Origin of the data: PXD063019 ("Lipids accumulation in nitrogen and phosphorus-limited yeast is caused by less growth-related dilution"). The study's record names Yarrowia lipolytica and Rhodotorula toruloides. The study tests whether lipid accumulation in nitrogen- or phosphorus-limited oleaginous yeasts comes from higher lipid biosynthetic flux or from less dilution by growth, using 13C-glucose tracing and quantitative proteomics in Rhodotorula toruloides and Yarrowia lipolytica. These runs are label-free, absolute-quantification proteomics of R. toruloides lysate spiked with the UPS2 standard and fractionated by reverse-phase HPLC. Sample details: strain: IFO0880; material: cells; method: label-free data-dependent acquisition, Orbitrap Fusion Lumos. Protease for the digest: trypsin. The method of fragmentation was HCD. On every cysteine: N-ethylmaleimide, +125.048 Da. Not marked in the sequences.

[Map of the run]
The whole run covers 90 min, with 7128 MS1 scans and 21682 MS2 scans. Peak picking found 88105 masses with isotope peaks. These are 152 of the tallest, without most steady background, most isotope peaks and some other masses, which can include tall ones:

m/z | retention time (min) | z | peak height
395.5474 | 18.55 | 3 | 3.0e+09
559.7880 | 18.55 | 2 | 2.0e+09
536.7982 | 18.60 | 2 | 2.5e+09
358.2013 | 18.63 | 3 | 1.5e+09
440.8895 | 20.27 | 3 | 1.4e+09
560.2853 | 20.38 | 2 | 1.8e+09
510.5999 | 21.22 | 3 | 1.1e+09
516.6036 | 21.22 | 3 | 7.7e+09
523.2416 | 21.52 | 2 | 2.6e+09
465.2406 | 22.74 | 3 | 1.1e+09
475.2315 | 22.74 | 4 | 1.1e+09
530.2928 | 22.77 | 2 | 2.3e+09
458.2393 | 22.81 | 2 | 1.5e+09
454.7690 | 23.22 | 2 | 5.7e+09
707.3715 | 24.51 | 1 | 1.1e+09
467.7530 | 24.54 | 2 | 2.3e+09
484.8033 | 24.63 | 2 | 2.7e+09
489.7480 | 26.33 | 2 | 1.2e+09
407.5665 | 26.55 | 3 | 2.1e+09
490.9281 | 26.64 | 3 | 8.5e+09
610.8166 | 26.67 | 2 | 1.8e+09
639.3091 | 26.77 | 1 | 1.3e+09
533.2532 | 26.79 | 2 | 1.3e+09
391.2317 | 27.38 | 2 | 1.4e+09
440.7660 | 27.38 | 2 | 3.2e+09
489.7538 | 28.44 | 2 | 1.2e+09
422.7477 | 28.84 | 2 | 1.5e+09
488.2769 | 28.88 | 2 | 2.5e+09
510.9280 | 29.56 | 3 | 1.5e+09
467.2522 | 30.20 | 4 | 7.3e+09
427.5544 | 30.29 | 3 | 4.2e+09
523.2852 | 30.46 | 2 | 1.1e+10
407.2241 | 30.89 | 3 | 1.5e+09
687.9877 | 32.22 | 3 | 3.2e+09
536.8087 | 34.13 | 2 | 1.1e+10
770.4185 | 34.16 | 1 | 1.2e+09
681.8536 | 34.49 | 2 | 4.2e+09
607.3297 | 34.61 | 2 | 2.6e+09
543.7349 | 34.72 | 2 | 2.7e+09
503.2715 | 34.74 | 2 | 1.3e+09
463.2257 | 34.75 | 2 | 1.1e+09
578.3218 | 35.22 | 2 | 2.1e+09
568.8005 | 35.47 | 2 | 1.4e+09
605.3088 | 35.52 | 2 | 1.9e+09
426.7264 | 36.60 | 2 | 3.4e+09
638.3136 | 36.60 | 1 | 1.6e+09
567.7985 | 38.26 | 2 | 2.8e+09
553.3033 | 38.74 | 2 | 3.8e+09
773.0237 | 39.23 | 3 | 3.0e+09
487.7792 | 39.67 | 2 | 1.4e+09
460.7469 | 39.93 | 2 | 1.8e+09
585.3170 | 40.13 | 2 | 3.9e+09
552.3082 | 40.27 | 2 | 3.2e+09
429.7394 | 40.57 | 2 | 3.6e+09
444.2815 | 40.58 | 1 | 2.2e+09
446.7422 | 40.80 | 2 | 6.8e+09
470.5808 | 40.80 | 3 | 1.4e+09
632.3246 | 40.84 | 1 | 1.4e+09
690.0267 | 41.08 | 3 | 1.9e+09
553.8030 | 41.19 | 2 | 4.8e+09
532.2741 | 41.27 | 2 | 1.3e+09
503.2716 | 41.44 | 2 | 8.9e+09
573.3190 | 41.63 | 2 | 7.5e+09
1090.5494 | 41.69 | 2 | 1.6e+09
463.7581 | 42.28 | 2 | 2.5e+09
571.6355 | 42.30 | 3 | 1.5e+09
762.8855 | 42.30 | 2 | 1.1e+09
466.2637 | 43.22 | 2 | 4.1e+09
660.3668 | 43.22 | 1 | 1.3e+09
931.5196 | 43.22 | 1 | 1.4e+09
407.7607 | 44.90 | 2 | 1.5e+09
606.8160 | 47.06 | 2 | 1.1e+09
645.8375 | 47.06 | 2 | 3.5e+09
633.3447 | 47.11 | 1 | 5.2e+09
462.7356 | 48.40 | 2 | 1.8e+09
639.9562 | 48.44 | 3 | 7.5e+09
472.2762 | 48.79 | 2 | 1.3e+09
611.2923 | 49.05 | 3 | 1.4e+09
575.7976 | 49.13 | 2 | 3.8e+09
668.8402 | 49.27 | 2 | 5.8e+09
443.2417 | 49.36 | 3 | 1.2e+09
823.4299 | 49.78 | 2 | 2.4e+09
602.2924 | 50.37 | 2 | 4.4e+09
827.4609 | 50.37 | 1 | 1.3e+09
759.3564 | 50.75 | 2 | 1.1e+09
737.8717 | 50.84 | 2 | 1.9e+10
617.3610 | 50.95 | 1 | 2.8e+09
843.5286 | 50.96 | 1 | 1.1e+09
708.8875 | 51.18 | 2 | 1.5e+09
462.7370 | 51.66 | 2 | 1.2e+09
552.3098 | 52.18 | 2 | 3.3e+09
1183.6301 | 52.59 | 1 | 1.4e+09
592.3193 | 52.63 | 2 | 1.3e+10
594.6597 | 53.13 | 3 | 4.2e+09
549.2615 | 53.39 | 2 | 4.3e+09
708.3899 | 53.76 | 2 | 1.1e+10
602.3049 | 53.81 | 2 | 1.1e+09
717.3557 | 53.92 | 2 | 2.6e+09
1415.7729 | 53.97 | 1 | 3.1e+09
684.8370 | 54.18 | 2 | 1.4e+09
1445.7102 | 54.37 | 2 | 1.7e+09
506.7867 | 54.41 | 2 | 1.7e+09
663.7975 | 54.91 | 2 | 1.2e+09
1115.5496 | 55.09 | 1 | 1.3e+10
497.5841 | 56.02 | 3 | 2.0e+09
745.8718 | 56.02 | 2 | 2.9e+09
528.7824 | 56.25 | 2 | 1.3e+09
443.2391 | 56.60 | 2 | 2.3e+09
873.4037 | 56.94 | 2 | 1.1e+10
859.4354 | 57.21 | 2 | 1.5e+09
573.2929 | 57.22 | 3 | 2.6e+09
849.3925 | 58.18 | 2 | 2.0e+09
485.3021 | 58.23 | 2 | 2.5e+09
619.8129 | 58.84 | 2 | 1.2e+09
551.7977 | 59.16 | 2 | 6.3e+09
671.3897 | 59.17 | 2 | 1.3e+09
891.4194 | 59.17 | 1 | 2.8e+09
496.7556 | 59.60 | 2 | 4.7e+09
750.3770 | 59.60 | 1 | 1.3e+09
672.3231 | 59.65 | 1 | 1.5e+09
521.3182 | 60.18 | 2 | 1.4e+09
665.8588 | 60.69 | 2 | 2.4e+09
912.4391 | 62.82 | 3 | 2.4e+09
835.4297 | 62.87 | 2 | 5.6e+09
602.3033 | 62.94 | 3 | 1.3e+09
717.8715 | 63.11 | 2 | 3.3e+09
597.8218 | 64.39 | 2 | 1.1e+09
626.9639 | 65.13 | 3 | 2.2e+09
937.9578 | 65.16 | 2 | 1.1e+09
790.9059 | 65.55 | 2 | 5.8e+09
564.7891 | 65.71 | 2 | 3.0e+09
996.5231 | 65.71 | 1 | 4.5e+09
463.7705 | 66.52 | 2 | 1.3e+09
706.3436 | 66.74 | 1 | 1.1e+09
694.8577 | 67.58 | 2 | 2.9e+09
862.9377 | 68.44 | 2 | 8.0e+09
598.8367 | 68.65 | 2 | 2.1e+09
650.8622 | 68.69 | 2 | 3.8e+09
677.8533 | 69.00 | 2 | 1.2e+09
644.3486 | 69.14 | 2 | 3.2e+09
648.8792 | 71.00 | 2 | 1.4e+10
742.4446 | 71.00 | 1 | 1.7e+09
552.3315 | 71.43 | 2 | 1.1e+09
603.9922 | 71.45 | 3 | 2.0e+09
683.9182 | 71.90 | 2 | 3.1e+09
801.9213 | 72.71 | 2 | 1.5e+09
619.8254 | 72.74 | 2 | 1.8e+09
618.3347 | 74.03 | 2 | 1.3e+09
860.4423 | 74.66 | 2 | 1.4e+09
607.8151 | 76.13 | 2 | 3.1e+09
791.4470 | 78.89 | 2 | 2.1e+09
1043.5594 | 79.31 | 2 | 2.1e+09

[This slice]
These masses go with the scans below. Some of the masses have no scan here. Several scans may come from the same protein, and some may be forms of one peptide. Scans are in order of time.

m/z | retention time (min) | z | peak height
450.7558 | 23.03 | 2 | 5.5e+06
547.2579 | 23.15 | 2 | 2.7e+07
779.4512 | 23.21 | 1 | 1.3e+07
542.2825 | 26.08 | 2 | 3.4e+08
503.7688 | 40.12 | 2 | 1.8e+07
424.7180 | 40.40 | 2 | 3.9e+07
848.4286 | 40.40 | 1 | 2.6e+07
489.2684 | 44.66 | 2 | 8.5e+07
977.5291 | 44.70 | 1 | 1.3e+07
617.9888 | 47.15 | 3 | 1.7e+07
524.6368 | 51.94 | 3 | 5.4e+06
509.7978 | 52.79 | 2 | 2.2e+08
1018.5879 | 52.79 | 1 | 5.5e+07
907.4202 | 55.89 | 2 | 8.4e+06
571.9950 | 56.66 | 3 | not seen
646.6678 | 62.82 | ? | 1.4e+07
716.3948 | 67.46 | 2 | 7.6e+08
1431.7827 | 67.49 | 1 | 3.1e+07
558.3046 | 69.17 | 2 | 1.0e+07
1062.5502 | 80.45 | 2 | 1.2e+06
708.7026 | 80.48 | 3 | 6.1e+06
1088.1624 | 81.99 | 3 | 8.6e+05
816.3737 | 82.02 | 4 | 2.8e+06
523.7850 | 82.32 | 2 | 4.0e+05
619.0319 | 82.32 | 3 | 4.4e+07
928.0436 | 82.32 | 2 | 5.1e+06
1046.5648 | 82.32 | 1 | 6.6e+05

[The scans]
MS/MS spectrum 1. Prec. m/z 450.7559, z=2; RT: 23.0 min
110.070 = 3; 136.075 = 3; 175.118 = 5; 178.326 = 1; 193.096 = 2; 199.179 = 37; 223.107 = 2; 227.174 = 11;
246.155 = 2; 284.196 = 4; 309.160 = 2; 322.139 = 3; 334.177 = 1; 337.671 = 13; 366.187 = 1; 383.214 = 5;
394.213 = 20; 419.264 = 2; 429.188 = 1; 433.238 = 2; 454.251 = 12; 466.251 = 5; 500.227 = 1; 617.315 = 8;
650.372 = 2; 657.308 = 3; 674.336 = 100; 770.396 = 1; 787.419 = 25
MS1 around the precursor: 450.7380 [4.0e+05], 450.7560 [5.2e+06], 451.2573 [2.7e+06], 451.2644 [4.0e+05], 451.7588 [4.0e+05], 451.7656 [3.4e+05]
Peak assignments: 175.118 y1 +R, 246.155 y2 +A, 383.214 y3 +H, 454.251 y4 +A, 617.315 y5 +Y, 309.160 y5(2+), 674.336 y6 +G, 337.671 y6(2+), 787.419 y7 +L, 394.213 y7(2+), 227.174 b2 +IL, 284.196 b3 +G, 366.187 y3-NH3, 657.308 y6-NH3, 770.396 y7-NH3, 199.179 a2, 334.177 internal LGY, 429.188 internal GYAH, 110.070 H immonium, 136.075 Y immonium
Peptide candidates:
- ILGYAHAR	very strong, 99%
Protein: glucan 1,3-beta-glucosidase (FGENESH: predicted gene_6.116, A0A0K3CEI8)

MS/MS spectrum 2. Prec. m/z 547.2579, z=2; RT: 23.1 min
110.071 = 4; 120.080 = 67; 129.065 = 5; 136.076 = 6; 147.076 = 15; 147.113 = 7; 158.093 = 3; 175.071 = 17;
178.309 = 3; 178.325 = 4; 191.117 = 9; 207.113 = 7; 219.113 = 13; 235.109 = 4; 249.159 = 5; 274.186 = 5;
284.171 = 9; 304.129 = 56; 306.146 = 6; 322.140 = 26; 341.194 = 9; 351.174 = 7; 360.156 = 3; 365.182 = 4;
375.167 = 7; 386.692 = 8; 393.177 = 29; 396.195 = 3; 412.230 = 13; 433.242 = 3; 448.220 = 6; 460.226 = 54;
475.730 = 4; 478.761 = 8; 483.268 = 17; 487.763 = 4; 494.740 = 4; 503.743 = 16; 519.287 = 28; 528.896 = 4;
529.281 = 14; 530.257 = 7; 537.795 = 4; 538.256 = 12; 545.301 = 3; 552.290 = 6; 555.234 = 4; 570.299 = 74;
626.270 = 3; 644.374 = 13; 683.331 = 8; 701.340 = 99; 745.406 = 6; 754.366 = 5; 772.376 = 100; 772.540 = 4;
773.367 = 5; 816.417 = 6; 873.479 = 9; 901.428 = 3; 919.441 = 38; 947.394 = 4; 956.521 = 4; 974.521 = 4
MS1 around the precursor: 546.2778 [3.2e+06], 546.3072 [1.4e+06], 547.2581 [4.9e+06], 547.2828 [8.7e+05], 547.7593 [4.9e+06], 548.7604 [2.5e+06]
Peak assignments: 147.113 y1 +K, 284.171 y2 +H, 341.194 y3 +G, 412.230 y4 +A, 483.268 y5 +A, 570.299 y6 +S, 701.340 y7 +M, 351.174 y7(2+), 772.376 y8 +A, 386.692 y8(2+), 919.441 y9 +F, 460.226 y9(2+), 503.743 y10(2+) +S, 175.071 b2 +SS, 322.140 b3 +F, 393.177 b4 +A, 552.290 y6-H2O, 683.331 y7-H2O, 754.366 y8-H2O, 901.428 y9-H2O, 494.740 y10-H2O(2+), 304.129 b3-H2O, 375.167 b4-H2O, 147.076 a2, 365.182 a4, 538.256 p-H2O(2+), 129.065 internal AG, 191.117 internal FA-CO, 207.113 internal SF-CO, 219.113 internal FA, 235.109 internal SF, 306.146 internal SFA, 110.071 H immonium, 120.080 F immonium
Peptide candidates:
- SSFAMSAAGHK	very strong, 99%
Protein: glucan 1,3-beta-glucosidase (FGENESH: predicted gene_6.116, A0A0K3CEI8)

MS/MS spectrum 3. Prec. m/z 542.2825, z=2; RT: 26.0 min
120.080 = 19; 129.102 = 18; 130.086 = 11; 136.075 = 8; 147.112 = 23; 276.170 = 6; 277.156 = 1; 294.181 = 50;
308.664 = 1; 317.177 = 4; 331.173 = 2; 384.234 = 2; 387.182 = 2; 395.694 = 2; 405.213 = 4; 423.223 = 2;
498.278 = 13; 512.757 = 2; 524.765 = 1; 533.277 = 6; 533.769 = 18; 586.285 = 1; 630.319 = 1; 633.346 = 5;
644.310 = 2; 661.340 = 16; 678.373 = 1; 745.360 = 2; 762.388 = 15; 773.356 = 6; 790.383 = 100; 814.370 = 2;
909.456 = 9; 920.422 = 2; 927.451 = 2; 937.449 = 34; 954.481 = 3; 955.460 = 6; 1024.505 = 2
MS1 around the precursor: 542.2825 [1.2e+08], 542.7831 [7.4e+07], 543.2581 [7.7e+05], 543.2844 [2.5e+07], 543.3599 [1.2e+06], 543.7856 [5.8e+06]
Peak assignments: 147.112 y1 +K, 294.181 y2 +F, 423.223 y3 +E, 586.285 y4 +Y, 814.370 y6 +NN, 927.451 y7 +I, 384.234 b3 +RIN, 498.278 b4 +N, 661.340 b5 +Y, 331.173 b5(2+), 790.383 b6 +E, 395.694 b6(2+), 937.449 b7 +F, 129.102 y1-H2O, 130.086 y1-NH3, 276.170 y2-H2O, 277.156 y2-NH3, 405.213 y3-H2O, 644.310 b5-NH3, 773.356 b6-NH3, 387.182 b6-NH3(2+), 920.422 b7-NH3, 633.346 a5, 762.388 a6, 909.456 a7, 533.277 p-H2O(2+), 533.769 p-NH3(2+), 120.080 F immonium, 136.075 Y immonium
Peptide candidates:
- RINNYEFK	very strong, 99%
Protein: arginine--tRNA ligase (FGENESH: predicted gene_12.5, A0A0K3CJX9)

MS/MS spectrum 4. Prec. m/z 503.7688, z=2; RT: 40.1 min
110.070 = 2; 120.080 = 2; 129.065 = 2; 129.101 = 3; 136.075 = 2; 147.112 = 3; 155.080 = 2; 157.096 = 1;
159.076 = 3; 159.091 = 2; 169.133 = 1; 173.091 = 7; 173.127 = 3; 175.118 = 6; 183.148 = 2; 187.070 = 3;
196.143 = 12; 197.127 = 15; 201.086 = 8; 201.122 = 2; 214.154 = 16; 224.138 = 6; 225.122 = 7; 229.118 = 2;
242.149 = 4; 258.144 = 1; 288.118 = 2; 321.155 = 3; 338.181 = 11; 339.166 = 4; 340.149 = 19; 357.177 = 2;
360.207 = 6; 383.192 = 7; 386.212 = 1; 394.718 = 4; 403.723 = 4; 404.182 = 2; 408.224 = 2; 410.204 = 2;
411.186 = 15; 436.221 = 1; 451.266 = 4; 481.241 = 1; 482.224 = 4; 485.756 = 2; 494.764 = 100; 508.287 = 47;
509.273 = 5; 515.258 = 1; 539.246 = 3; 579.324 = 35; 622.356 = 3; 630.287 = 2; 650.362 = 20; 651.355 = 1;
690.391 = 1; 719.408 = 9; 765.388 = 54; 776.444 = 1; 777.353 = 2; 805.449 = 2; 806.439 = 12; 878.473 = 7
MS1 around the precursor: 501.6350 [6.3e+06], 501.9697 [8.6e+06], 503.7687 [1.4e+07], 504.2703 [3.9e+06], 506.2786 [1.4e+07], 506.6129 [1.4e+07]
Peak assignments: 175.118 y1 +R, 338.181 y2 +Y, 451.266 y3 +I, 508.287 y4 +G, 579.324 y5 +A, 650.362 y6 +A, 765.388 y7 +D, 878.473 y8 +L, 242.149 b2 +QL, 357.177 b3 +D, 321.155 y2-NH3, 224.138 b2-H2O, 225.122 b2-NH3, 339.166 b3-H2O, 340.149 b3-NH3, 410.204 b4-H2O, 411.186 b4-NH3, 481.241 b5-H2O, 482.224 b5-NH3, 539.246 b6-NH3, 214.154 a2, 494.764 p-H2O(2+), 129.065 internal AG, 159.076 internal DA-CO, 187.070 internal DA, 201.122 internal LD-CO, 229.118 internal LD, 136.075 Y immonium
Peptide candidates:
- QLDAAGIYR	very strong, 99%
Protein: Uncharacterized protein (FGENESH: predicted gene_2.99, A0A0K3C5S7)

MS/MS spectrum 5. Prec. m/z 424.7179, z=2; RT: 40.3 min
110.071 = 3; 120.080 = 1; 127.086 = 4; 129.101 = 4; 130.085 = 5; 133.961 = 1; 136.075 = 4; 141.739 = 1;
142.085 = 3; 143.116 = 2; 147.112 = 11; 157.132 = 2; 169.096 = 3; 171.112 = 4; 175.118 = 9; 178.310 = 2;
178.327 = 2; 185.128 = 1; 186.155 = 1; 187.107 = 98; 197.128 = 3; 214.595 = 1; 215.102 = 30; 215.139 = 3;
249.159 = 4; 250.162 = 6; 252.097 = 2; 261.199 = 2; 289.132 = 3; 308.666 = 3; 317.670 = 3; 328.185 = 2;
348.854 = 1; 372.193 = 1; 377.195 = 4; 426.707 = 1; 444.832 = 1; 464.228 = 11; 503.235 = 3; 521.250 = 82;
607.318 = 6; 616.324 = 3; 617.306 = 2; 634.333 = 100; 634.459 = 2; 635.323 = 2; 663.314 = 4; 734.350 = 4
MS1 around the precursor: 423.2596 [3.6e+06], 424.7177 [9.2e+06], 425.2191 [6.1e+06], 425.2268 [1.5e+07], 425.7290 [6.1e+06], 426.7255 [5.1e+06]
Peak assignments: 175.118 y1 +R, 377.195 y3 +AM, 464.228 y4 +S, 521.250 y5 +G, 634.333 y6 +L, 317.670 y6(2+), 215.102 b2 +DV, 328.185 b3 +L, 289.132 y2-NH3, 503.235 y5-H2O, 616.324 y6-H2O, 617.306 y6-NH3, 308.666 y6-H2O(2+), 187.107 a2, 143.116 internal LG-CO, 171.112 internal LG
Peptide candidates:
- DVLGSAMR	very strong, 98%
Protein: arginine--tRNA ligase (FGENESH: predicted gene_12.5, A0A0K3CJX9)

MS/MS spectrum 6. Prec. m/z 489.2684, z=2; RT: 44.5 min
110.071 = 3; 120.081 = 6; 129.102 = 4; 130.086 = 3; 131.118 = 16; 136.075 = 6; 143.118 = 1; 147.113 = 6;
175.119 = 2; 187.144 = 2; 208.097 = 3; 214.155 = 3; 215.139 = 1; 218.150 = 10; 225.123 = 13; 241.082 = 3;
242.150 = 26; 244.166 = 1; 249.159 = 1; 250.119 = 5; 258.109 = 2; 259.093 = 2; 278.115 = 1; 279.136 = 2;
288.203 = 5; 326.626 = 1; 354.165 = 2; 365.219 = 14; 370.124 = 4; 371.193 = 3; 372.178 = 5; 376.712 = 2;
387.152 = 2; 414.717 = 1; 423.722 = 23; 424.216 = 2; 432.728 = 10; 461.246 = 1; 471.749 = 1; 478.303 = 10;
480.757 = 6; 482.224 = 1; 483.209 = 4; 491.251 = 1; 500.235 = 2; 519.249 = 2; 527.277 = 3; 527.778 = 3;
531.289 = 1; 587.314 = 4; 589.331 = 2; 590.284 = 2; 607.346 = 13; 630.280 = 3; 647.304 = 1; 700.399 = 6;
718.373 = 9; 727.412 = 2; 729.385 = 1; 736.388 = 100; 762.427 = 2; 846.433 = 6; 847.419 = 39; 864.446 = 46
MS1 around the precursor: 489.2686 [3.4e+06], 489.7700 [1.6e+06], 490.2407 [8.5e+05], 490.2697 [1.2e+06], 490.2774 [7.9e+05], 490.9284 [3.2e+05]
Peak assignments: 147.113 y1 +K, 218.150 y2 +A, 365.219 y3 +F, 478.303 y4 +L, 607.346 y5 +E, 736.388 y6 +E, 864.446 y7 +Q, 432.728 y7(2+), 242.150 b2 +IQ, 371.193 b3 +E, 500.235 b4 +E, 129.102 y1-H2O, 130.086 y1-NH3, 589.331 y5-H2O, 718.373 y6-H2O, 846.433 y7-H2O, 847.419 y7-NH3, 423.722 y7-H2O(2+), 424.216 y7-NH3(2+), 225.123 b2-NH3, 354.165 b3-NH3, 482.224 b4-H2O, 483.209 b4-NH3, 214.155 a2, 480.757 p-NH3(2+), 241.082 internal EE-H2O, 258.109 internal QE, 259.093 internal EE, 372.178 internal EEL, 387.152 internal QEE, 519.249 internal EELF, 120.081 F immonium
Peptide candidates:
- IQEELFAK	very strong, 99%
Protein: Histone-fold-containing protein (AAT19DRAFT_14947, A0A2T0A9A7)

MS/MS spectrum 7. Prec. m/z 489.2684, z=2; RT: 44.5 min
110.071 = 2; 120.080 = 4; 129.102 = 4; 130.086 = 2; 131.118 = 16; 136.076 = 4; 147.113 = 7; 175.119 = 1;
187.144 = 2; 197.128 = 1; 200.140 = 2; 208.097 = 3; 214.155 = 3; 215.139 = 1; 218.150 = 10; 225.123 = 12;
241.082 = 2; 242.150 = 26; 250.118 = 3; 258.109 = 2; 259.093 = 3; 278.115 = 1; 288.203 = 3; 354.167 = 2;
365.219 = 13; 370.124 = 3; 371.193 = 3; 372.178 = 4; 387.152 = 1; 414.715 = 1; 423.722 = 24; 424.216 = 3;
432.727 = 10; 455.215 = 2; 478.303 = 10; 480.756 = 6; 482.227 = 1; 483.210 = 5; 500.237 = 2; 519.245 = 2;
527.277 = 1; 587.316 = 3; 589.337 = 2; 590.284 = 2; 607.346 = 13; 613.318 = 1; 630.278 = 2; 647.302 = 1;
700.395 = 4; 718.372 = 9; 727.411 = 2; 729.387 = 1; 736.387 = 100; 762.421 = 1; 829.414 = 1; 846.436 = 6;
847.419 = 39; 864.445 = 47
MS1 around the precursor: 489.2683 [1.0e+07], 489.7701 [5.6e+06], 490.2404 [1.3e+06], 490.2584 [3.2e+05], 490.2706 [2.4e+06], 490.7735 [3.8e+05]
Same precursor as scan 6 and at about the same time. Shared peaks include scan 6's y1, y2, y3, y4, y5, y6, y7 and y7(2+).
Peak assignments: 147.113 y1 +K, 218.150 y2 +A, 365.219 y3 +F, 478.303 y4 +L, 607.346 y5 +E, 736.387 y6 +E, 864.445 y7 +Q, 432.727 y7(2+), 242.150 b2 +IQ, 371.193 b3 +E, 500.237 b4 +E, 613.318 b5 +L, 129.102 y1-H2O, 130.086 y1-NH3, 200.140 y2-H2O, 589.337 y5-H2O, 718.372 y6-H2O, 846.436 y7-H2O, 847.419 y7-NH3, 423.722 y7-H2O(2+), 424.216 y7-NH3(2+), 225.123 b2-NH3, 354.167 b3-NH3, 482.227 b4-H2O, 483.210 b4-NH3, 214.155 a2, 480.756 p-NH3(2+), 241.082 internal EE-H2O, 258.109 internal QE, 259.093 internal EE, 372.178 internal EEL, 387.152 internal QEE, 519.245 internal EELF, 120.080 F immonium
Peptide candidates:
- IQEELFAK	very strong, 99%
Protein: Histone-fold-containing protein (AAT19DRAFT_14947, A0A2T0A9A7)

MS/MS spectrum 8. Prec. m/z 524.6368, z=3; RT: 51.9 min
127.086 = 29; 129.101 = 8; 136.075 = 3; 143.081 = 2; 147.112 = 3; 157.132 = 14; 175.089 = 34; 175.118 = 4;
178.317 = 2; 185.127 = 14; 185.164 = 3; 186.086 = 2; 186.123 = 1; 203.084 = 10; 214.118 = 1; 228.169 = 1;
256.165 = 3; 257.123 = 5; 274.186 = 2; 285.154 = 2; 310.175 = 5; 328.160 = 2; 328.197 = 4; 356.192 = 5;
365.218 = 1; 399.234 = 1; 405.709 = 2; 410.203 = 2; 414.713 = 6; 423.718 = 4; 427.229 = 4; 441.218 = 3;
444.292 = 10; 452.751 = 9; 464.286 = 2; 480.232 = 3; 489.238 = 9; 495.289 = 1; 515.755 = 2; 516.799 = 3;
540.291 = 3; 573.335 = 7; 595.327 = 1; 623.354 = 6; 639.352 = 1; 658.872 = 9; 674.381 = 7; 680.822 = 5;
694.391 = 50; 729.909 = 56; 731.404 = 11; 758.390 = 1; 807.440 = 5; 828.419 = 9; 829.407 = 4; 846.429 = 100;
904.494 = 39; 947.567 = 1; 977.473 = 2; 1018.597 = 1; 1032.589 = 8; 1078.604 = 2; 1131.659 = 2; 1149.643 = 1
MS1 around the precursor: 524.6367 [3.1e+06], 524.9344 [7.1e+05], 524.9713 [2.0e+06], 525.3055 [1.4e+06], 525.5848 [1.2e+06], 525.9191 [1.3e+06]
Peak assignments: 147.112 y1 +K, 310.175 y2 +Y, 441.218 y3 +M, 639.352 y5 +VV, 807.440 y7 +PA, 904.494 y8 +P, 452.751 y8(2+), 1032.589 y9 +K, 516.799 y9(2+), 1131.659 y10 +V, 623.354 y11(2+) +N, 658.872 y12(2+) +A, 694.391 y13(2+) +A, 729.909 y14(2+) +A, 185.127 b2 +IA, 256.165 b3 +A, 129.101 y1-H2O, 157.132 a2, 228.169 a3, 143.081 internal AA, 186.086 internal AN, 186.123 internal NV-CO, 214.118 internal NV, 257.123 internal AAN, 285.154 internal ANV, 328.160 internal AAAN, 356.192 internal AANV, 365.218 internal PPAV, 464.286 internal PPAVV, 595.327 internal PPAVVM, 136.075 Y immonium
Peptide candidates:
- IAAANVKPPAVVMYK	very strong, 99%
Protein: Protein disulfide-isomerase (FGENESH: predicted gene_13.52, A0A0K3CT26)

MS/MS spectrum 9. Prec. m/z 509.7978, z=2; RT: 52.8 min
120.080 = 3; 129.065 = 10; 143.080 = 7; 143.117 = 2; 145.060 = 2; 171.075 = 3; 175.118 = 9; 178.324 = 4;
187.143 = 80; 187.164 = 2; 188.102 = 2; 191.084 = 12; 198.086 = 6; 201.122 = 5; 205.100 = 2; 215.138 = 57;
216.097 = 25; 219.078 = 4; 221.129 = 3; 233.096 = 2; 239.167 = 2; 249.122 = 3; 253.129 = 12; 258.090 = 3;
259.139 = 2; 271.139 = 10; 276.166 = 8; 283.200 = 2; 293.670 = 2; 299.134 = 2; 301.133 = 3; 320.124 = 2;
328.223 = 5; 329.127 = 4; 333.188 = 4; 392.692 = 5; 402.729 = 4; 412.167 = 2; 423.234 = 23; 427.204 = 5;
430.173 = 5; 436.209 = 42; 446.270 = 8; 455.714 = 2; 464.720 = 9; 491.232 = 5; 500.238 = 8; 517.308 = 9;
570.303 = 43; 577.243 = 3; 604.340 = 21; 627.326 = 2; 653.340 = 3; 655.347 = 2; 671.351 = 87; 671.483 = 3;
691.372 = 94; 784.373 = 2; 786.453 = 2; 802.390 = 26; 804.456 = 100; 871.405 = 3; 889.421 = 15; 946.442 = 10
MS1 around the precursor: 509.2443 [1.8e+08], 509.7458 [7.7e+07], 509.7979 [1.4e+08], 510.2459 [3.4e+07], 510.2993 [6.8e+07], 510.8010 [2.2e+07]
Peak assignments: 175.118 y1 +R, 333.188 y3 +SA, 446.270 y4 +L, 517.308 y5 +A, 604.340 y6 +S, 691.372 y7 +S, 804.456 y8 +I, 402.729 y8(2+), 215.138 b2 +TL, 328.223 b3 +I, 293.670 y6-H2O(2+), 786.453 y8-H2O, 187.143 a2, 201.122 internal IS
Peptide candidates:
- TLISSALSAR	very strong, 99%
Protein: Cytidine deaminase (FGENESH: predicted gene_9.9, A0A0K3CJH5)
Apparently also in the isolation window: AGSMTFFTR [z=2] - 129.065 b2, 216.097 b3, 276.166 y2, 423.234 y3, 570.303 y4, 671.351 y5, 802.390 y6, 889.421 y7, 946.442 y8

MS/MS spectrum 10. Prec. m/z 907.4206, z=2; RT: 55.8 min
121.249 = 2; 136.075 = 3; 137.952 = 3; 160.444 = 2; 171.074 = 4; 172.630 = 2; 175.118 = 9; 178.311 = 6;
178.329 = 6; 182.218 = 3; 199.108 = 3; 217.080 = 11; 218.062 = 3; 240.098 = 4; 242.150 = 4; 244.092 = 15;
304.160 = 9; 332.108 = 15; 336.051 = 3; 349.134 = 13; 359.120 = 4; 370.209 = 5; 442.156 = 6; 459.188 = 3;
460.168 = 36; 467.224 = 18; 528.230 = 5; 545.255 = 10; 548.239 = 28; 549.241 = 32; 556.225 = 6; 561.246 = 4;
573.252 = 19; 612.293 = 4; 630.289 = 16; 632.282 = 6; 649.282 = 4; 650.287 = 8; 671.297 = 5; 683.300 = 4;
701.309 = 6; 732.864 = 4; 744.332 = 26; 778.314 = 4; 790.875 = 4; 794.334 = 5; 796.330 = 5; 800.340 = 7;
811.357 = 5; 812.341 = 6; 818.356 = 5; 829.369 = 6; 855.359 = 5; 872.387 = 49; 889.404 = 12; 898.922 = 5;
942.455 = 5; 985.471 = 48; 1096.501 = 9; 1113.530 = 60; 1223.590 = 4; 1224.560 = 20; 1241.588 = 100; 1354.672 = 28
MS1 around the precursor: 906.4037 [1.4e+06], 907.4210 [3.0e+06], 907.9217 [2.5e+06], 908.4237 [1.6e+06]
Peak assignments: 175.118 y1 +R, 304.160 y2 +E, 467.224 y3 +Y, 630.289 y4 +Y, 744.332 y5 +N, 872.387 y6 +Q, 985.471 y7 +L, 1113.530 y8 +Q, 1241.588 y9 +Q, 1354.672 y10 +I, 217.080 b2 +TD, 332.108 b3 +D, 460.168 b4 +Q, 573.252 b5 +I, 701.309 b6 +Q, 829.369 b7 +Q, 942.455 b8 +L, 855.359 y6-NH3, 1096.501 y8-NH3, 1223.590 y9-H2O, 1224.560 y9-NH3, 612.293 y9-H2O(2+), 732.864 y11-H2O(2+), 790.875 y12-NH3(2+), 442.156 b4-H2O, 556.225 b5-NH3, 683.300 b6-H2O, 811.357 b7-H2O, 812.341 b7-NH3, 545.255 a5, 242.150 internal QI, 244.092 internal DQ, 359.120 internal DDQ, 370.209 internal QIQ, 136.075 Y immonium
Peptide candidates:
- TDDQIQQLQNYYER	very strong, 99%
Protein: glucan 1,3-beta-glucosidase (FGENESH: predicted gene_6.116, A0A0K3CEI8)

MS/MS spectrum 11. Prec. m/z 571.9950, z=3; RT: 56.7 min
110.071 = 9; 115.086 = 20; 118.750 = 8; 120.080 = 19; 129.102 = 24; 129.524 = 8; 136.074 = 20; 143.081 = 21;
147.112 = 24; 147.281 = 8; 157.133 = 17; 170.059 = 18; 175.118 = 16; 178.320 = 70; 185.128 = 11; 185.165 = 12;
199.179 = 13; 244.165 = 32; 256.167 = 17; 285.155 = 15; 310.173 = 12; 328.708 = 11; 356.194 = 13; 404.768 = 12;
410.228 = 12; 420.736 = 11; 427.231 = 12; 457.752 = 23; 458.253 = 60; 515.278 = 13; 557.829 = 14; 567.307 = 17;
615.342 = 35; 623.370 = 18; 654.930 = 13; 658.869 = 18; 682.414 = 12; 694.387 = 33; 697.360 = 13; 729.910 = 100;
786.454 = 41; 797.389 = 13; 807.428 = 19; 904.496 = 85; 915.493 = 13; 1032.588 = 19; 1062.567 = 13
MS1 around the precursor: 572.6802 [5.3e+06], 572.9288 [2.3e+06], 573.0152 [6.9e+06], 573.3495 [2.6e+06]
Relative to scan 8, the neutral mass is about 142.07 Da heavier. The peaks in common include scan 8's y1, y2, y7, y8, y9, y12(2+), y13(2+) and y14(2+).
Peak assignments: 147.112 y1 +K, 310.173 y2 +Y, 807.428 y7, 904.496 y8 +P, 1032.588 y9 +K, 658.869 y12(2+) +ANV, 694.387 y13(2+) +A, 729.910 y14(2+) +A, 786.454 y15(2+) +I, 143.081 b2 +AA, 256.167 b3 +I, 129.102 y1-H2O, 557.829 y10-NH3(2+), 115.086 a2, 157.133 internal AI-CO, 185.128 internal AI, 285.155 internal ANV, 356.194 internal AANV, 136.074 Y immonium
Peptide candidates:
- AAIAAANVKPPAVVMYK	very strong, 99%
Protein: Protein disulfide-isomerase (FGENESH: predicted gene_13.52, A0A0K3CT26)

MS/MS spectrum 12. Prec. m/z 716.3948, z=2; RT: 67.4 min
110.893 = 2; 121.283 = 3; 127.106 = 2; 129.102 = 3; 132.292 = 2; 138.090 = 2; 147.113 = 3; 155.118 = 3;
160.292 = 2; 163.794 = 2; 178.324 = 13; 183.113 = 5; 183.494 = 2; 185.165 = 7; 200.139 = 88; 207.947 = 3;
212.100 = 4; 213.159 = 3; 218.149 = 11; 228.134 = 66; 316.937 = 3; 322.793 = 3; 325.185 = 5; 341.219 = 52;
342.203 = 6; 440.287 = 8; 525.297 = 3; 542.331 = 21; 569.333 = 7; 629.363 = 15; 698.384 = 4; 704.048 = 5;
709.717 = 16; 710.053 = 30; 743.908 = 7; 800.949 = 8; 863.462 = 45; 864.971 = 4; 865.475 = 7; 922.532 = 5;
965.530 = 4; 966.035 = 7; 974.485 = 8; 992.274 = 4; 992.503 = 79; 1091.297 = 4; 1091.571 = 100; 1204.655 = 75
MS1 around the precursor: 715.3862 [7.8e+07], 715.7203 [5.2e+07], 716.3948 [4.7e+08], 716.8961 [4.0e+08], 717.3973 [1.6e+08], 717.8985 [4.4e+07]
Peak assignments: 147.113 y1 +K, 218.149 y2 +A, 542.331 y5 +PNI, 629.363 y6 +S, 863.462 y8 +FS, 992.503 y9 +E, 1091.571 y10 +V, 1204.655 y11 +I, 228.134 b2 +NI, 341.219 b3 +I, 440.287 b4 +V, 569.333 b5 +E, 129.102 y1-H2O, 698.384 b6-H2O, 200.139 a2, 185.165 internal IV-CO, 213.159 internal IV, 325.185 internal PNI, 342.203 internal IVE
Peptide candidates:
- NIIVEFSSPNIAK	very strong, 99%
Protein: arginine--tRNA ligase (FGENESH: predicted gene_12.5, A0A0K3CJX9)

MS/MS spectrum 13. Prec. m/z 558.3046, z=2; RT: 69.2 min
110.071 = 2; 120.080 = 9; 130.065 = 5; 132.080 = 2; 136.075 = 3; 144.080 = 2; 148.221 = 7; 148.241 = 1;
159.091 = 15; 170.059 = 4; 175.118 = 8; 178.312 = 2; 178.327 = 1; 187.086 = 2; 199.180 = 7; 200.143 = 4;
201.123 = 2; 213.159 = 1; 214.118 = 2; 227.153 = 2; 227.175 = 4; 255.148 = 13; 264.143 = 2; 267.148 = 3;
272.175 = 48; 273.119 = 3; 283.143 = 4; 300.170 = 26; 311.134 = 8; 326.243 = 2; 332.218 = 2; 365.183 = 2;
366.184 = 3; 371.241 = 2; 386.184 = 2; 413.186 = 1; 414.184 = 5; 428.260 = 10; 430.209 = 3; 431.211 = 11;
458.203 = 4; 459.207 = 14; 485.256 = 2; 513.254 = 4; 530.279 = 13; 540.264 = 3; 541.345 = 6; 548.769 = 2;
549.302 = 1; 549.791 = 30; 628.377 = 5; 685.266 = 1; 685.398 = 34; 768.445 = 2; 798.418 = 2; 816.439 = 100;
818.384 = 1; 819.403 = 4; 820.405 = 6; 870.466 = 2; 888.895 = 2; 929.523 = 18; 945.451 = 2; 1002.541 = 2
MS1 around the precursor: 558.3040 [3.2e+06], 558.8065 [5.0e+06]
Peak assignments: 175.118 y1 +R, 371.241 y3 +PV, 428.260 y4 +G, 541.345 y5 +L, 628.377 y6 +S, 685.398 y7 +G, 816.439 y8 +M, 929.523 y9 +L, 300.170 b2 +WL, 431.211 b3 +M, 272.175 a2, 549.302 p-H2O(2+), 549.791 p-NH3(2+), 201.123 internal SL, 159.091 W immonium
Peptide candidates:
- WLMGSLGPVR	very strong, 99%
Protein: BY PROTMAP: gi|647394313|emb|CDR35542.1| RHTO0S01e01640g1_1 [Rhodosporidium toruloides] (FGENESH: predicted gene_10.279, A0A0K3CQU8)

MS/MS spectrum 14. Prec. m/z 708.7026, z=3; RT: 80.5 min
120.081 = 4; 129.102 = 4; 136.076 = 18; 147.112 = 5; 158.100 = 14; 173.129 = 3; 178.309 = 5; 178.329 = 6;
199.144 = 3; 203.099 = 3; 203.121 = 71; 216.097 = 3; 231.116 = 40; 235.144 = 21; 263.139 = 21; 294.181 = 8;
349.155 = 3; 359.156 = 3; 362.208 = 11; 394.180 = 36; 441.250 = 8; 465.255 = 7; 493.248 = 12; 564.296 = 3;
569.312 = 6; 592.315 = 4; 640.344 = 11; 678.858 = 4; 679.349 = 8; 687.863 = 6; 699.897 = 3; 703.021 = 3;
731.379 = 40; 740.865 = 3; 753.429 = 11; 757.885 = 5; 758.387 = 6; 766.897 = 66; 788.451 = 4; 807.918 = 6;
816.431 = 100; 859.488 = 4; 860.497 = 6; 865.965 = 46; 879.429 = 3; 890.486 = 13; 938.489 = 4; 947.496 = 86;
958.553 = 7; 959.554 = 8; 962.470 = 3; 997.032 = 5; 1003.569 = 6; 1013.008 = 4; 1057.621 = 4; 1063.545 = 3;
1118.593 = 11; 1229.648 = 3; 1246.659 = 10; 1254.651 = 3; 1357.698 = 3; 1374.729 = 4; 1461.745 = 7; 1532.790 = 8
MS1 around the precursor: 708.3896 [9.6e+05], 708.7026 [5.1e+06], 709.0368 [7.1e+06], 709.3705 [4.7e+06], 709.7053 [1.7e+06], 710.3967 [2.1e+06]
Peak assignments: 147.112 y1 +K, 294.181 y2 +F, 441.250 y3 +F, 569.312 y4 +Q, 640.344 y5 +A, 753.429 y6 +L, 890.486 y7 +H, 1003.569 y8 +L, 1118.593 y9 +D, 1246.659 y10 +Q, 1374.729 y11 +Q, 687.863 y11(2+), 1461.745 y12 +S, 731.379 y12(2+), 1532.790 y13 +A, 766.897 y13(2+), 816.431 y14(2+) +V, 865.965 y15(2+) +V, 947.496 y16(2+) +Y, 997.032 y17(2+) +V, 231.116 b2 +MV, 394.180 b3 +Y, 493.248 b4 +V, 592.315 b5 +V, 129.102 y1-H2O, 1357.698 y11-NH3, 678.858 y11-H2O(2+), 679.349 y11-NH3(2+), 757.885 y13-H2O(2+), 758.387 y13-NH3(2+), 807.918 y14-NH3(2+), 938.489 y16-H2O(2+), 203.121 a2, 465.255 a4, 199.144 internal VV, 216.097 internal SQ, 235.144 internal VY-CO, 263.139 internal VY, 362.208 internal VYV, 120.081 F immonium, 136.076 Y immonium
Peptide candidates:
- MVYVVASQQDLHLAQFFK	very strong, 99%
Protein: arginine--tRNA ligase (FGENESH: predicted gene_12.5, A0A0K3CJX9)

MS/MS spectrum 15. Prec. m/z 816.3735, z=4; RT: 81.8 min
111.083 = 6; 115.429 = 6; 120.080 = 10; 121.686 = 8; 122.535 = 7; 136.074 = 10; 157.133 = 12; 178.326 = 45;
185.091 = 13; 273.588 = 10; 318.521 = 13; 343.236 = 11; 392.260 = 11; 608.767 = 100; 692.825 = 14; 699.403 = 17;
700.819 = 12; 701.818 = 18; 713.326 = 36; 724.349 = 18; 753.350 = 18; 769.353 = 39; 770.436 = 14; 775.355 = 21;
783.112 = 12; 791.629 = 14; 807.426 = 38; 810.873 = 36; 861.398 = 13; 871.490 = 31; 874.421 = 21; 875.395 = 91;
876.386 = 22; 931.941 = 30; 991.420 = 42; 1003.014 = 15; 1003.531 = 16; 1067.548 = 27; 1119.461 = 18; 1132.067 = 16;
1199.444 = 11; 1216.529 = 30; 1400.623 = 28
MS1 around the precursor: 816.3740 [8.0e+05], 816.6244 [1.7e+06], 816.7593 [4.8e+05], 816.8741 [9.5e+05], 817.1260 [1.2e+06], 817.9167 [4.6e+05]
Peak assignments: 713.326 y5, 876.386 y6 +Y, 991.420 y7 +D, 1119.461 y8 +Q, 1216.529 y9 +P, 608.767 y9(2+), 1400.623 y11 +PS, 700.819 y11(2+), 701.818 b12(2+), 775.355 b13(2+) +F, 810.873 b14(2+) +A, 875.395 b15(2+) +E, 931.941 b16(2+) +L, 692.825 b12-H2O(2+), 185.091 a2, 120.080 F immonium, 136.074 Y immonium
Peptide candidates:
- DPHDSSRPLYYAFAELPSPQDYPDYYR	strong, 90%
Protein: Methionine aminopeptidase (AAT19DRAFT_15882, A0A2T0A531)

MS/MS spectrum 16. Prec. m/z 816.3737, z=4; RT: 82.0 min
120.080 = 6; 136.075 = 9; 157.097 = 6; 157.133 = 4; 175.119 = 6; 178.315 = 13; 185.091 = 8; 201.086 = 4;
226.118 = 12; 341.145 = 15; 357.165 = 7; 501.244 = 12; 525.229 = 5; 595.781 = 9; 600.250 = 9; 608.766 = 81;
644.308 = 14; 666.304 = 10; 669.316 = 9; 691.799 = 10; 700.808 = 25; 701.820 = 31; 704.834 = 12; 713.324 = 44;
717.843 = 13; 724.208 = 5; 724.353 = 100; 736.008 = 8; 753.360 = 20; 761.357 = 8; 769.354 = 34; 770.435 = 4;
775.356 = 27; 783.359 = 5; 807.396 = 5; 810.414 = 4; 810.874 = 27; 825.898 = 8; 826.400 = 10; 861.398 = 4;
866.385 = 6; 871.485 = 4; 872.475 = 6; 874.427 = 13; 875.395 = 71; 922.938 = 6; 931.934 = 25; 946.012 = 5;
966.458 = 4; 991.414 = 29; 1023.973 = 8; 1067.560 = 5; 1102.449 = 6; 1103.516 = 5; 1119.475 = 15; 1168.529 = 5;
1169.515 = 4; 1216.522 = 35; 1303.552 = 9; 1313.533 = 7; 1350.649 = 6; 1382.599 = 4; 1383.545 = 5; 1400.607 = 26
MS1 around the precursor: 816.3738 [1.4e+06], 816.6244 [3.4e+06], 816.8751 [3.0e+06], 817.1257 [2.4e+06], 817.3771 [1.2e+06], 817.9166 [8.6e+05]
Same precursor as scan 15 and at about the same time. Recurring here: scan 15's b16(2+), y5, y7, y8, y9, y9(2+), y11 and y11(2+).
Peak assignments: 175.119 y1 +R, 501.244 y3 +YY, 713.324 y5 +PD, 357.165 y5(2+), 991.414 y7 +DY, 1119.475 y8 +Q, 1216.522 y9 +P, 608.766 y9(2+), 1303.552 y10 +S, 1400.607 y11 +P, 700.808 y11(2+), 1168.529 b10, 666.304 b11(2+) +Y, 701.820 b12(2+) +A, 775.356 b13(2+) +F, 810.874 b14(2+) +A, 875.395 b15(2+) +E, 931.934 b16(2+) +L, 1023.973 b18(2+) +PS, 1102.449 y8-NH3, 600.250 y9-NH3(2+), 1382.599 y11-H2O, 691.799 y11-H2O(2+), 866.385 b15-H2O(2+), 922.938 b16-H2O(2+), 185.091 a2, 201.086 internal AE, 226.118 internal PQ, 341.145 internal PQD, 525.229 internal PSPQD, 120.080 F immonium, 136.075 Y immonium
Peptide candidates:
- DPHDSSRPLYYAFAELPSPQDYPDYYR	very strong, 99%
Protein: Methionine aminopeptidase (AAT19DRAFT_15882, A0A2T0A531)

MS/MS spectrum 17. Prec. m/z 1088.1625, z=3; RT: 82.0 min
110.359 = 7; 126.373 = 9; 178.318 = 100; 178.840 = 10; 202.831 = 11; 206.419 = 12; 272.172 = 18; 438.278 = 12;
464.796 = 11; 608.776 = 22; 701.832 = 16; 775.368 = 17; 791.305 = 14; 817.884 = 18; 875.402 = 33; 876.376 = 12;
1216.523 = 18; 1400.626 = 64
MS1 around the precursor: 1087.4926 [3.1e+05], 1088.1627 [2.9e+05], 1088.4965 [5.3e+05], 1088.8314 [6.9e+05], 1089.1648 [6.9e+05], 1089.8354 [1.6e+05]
Same neutral mass as scan 16, at another charge and at about the same time. The peaks in common include scan 16's b12(2+), b13(2+), b15(2+), y9, y9(2+) and y11.
Peak assignments: 1216.523 y9, 608.776 y9(2+), 1400.626 y11 +PS, 701.832 b12(2+), 775.368 b13(2+) +F, 875.402 b15(2+) +AE
Peptide candidates:
- DPHDSSRPLYYAFAELPSPQDYPDYYR	weak, 60%
Protein: Methionine aminopeptidase (AAT19DRAFT_15882, A0A2T0A531), if the peptide is right

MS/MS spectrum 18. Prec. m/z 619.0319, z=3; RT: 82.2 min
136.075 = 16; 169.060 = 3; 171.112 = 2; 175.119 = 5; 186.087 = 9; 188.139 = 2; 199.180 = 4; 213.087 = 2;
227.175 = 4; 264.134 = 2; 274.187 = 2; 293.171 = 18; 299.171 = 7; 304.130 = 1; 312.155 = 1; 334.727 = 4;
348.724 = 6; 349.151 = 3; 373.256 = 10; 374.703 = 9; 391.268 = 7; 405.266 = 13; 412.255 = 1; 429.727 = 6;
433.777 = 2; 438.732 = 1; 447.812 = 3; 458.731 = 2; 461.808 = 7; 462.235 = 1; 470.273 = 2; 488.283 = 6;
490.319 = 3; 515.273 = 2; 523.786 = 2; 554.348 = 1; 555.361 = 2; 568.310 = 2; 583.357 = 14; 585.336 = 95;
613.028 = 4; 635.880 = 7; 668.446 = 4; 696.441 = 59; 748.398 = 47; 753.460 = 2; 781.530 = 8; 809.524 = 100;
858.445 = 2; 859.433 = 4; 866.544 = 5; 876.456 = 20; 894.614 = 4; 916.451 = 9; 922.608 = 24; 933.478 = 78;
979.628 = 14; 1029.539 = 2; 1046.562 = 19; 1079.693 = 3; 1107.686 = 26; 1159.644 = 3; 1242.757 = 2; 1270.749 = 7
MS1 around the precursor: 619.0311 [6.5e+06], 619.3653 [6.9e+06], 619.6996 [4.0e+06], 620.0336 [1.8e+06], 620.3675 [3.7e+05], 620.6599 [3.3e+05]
Peak assignments: 175.119 y1 +R, 274.187 y2 +V, 373.256 y3 +V, 488.283 y4 +D, 585.336 y5 +P, 293.171 y5(2+), 748.398 y6 +Y, 374.703 y6(2+), 876.456 y7 +Q, 438.732 y7(2+), 933.478 y8 +G, 1046.562 y9 +L, 523.786 y9(2+), 1159.644 y10 +L, 470.273 b4, 583.357 b5 +L, 696.441 b6 +L, 348.724 b6(2+), 809.524 b7 +L, 405.266 b7(2+), 922.608 b8 +L, 461.808 b8(2+), 979.628 b9 +G, 490.319 b9(2+), 1107.686 b10 +Q, 554.348 b10(2+), 1270.749 b11 +Y, 635.880 b11(2+), 568.310 y5-NH3, 858.445 y7-H2O, 859.433 y7-NH3, 429.727 y7-H2O(2+), 916.451 y8-NH3, 458.731 y8-NH3(2+), 1029.539 y9-NH3, 515.273 y9-NH3(2+), 555.361 a5, 668.446 a6, 781.530 a7, 894.614 a8, 1079.693 a10, 1242.757 a11, 613.028 p-H2O(3+), 171.112 internal LG, 186.087 internal GQ, 199.180 internal IL-CO, 213.087 internal PD, 227.175 internal IL, 299.171 internal LGQ, 312.155 internal PDV, 349.151 internal GQY, 412.255 internal LLGQ, 462.235 internal LGQY, 136.075 Y immonium
Peptide candidates:
- AREILLLLGQYPDVVR	very strong, 99%
Protein: arginine--tRNA ligase (FGENESH: predicted gene_12.5, A0A0K3CJX9)

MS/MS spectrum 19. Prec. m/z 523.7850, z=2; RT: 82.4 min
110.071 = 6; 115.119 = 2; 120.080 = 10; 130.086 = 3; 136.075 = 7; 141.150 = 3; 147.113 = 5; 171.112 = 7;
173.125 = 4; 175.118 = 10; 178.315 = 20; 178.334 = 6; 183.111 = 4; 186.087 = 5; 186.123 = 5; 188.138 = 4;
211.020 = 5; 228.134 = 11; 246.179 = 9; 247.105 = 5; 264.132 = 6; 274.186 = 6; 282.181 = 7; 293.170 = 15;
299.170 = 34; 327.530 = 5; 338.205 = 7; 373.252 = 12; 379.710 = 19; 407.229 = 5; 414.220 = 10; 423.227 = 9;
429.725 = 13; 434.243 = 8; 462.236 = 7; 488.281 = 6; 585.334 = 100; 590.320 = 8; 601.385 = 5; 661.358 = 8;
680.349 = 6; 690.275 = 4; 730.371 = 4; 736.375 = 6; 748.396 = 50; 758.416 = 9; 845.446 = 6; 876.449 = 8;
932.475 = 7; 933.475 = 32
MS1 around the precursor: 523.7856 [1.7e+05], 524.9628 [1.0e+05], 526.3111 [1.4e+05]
Compared with scan 18, this peptide measures about 808.52 Da lighter. The two peak together, so the shorter may have broken off the longer in the ion source. Recurring here: scan 18's y2, y3, y4, y5, y5(2+), y6, y7 and y8. Shifted by that mass: scan 18's b9 to 171.112 (b2 here), b10 to 299.170 (b3 here), b11 to 462.236 (b4 here).
Peak assignments: 175.118 y1 +R, 274.186 y2 +V, 373.252 y3 +V, 488.281 y4 +D, 585.334 y5 +P, 293.170 y5(2+), 748.396 y6 +Y, 876.449 y7 +Q, 933.475 y8 +G, 171.112 b2 +LG, 299.170 b3 +Q, 462.236 b4 +Y, 429.725 y7-H2O(2+), 186.087 internal GQ, 136.075 Y immonium
Peptide candidates:
- LGQYPDVVR	very strong, 99%
Protein: arginine--tRNA ligase (FGENESH: predicted gene_12.5, A0A0K3CJX9)

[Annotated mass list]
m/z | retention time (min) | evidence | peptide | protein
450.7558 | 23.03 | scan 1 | ILGYAHAR | glucan 1,3-beta-glucosidase (A0A0K3CEI8)
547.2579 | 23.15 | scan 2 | SSFAMSAAGHK | glucan 1,3-beta-glucosidase (A0A0K3CEI8)
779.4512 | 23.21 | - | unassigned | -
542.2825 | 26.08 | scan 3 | RINNYEFK | arginine--tRNA ligase (A0A0K3CJX9)
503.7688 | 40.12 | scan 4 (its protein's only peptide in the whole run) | QLDAAGIYR | Uncharacterized protein (A0A0K3C5S7) (rests on one peptide)
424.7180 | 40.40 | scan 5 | DVLGSAMR | arginine--tRNA ligase (A0A0K3CJX9)
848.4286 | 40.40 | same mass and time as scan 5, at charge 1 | DVLGSAMR | arginine--tRNA ligase (A0A0K3CJX9)
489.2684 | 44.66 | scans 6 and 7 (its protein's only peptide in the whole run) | IQEELFAK | Histone-fold-containing protein (A0A2T0A9A7) (rests on one peptide)
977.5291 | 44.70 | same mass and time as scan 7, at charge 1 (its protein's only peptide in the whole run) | IQEELFAK | Histone-fold-containing protein (A0A2T0A9A7) (rests on one peptide)
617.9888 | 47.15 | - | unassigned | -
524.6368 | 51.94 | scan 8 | IAAANVKPPAVVMYK | Protein disulfide-isomerase (A0A0K3CT26)
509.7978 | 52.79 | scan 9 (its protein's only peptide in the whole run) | TLISSALSAR | Cytidine deaminase (A0A0K3CJH5) (rests on one peptide)
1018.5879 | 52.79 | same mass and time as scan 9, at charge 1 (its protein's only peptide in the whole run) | TLISSALSAR | Cytidine deaminase (A0A0K3CJH5) (rests on one peptide)
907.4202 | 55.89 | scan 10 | TDDQIQQLQNYYER | glucan 1,3-beta-glucosidase (A0A0K3CEI8)
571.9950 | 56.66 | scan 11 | AAIAAANVKPPAVVMYK | Protein disulfide-isomerase (A0A0K3CT26)
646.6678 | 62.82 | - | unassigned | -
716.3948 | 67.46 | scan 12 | NIIVEFSSPNIAK | arginine--tRNA ligase (A0A0K3CJX9)
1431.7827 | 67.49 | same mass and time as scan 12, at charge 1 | NIIVEFSSPNIAK | arginine--tRNA ligase (A0A0K3CJX9)
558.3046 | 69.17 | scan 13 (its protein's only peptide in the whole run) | WLMGSLGPVR | BY PROTMAP: gi|647394313|emb|CDR35542.1| RHTO0S01e01640g1_1 [Rhodosporidium toruloides] (A0A0K3CQU8) (rests on one peptide)
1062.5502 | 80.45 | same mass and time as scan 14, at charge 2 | MVYVVASQQDLHLAQFFK | arginine--tRNA ligase (A0A0K3CJX9)
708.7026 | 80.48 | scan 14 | MVYVVASQQDLHLAQFFK | arginine--tRNA ligase (A0A0K3CJX9)
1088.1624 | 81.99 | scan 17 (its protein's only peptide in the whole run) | DPHDSSRPLYYAFAELPSPQDYPDYYR (uncertain) | Methionine aminopeptidase (A0A2T0A531), if the peptide is right (rests on one peptide)
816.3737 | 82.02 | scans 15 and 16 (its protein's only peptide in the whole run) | DPHDSSRPLYYAFAELPSPQDYPDYYR | Methionine aminopeptidase (A0A2T0A531) (rests on one peptide)
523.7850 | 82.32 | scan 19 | LGQYPDVVR | arginine--tRNA ligase (A0A0K3CJX9)
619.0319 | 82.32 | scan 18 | AREILLLLGQYPDVVR | arginine--tRNA ligase (A0A0K3CJX9)
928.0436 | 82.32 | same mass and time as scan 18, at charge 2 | AREILLLLGQYPDVVR | arginine--tRNA ligase (A0A0K3CJX9)
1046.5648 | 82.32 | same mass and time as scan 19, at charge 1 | LGQYPDVVR | arginine--tRNA ligase (A0A0K3CJX9)

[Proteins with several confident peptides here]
- Scans 1, 2 and 10: 3 peptides of glucan 1,3-beta-glucosidase (FGENESH: predicted gene_6.116, A0A0K3CEI8). These scans cover residues 32-42, 257-264 and 342-355 of its 595 residues.
- Scans 3, 5, 12, 14, 18 and 19: 6 peptides of arginine--tRNA ligase (FGENESH: predicted gene_12.5, A0A0K3CJX9). These scans cover residues 176-188, 390-407, 490-497, 552-567 and 618-625 of its 635 residues.
- Scans 8 and 11: 2 peptides of Protein disulfide-isomerase (FGENESH: predicted gene_13.52, A0A0K3CT26). These scans cover residues 234-250 of its 795 residues.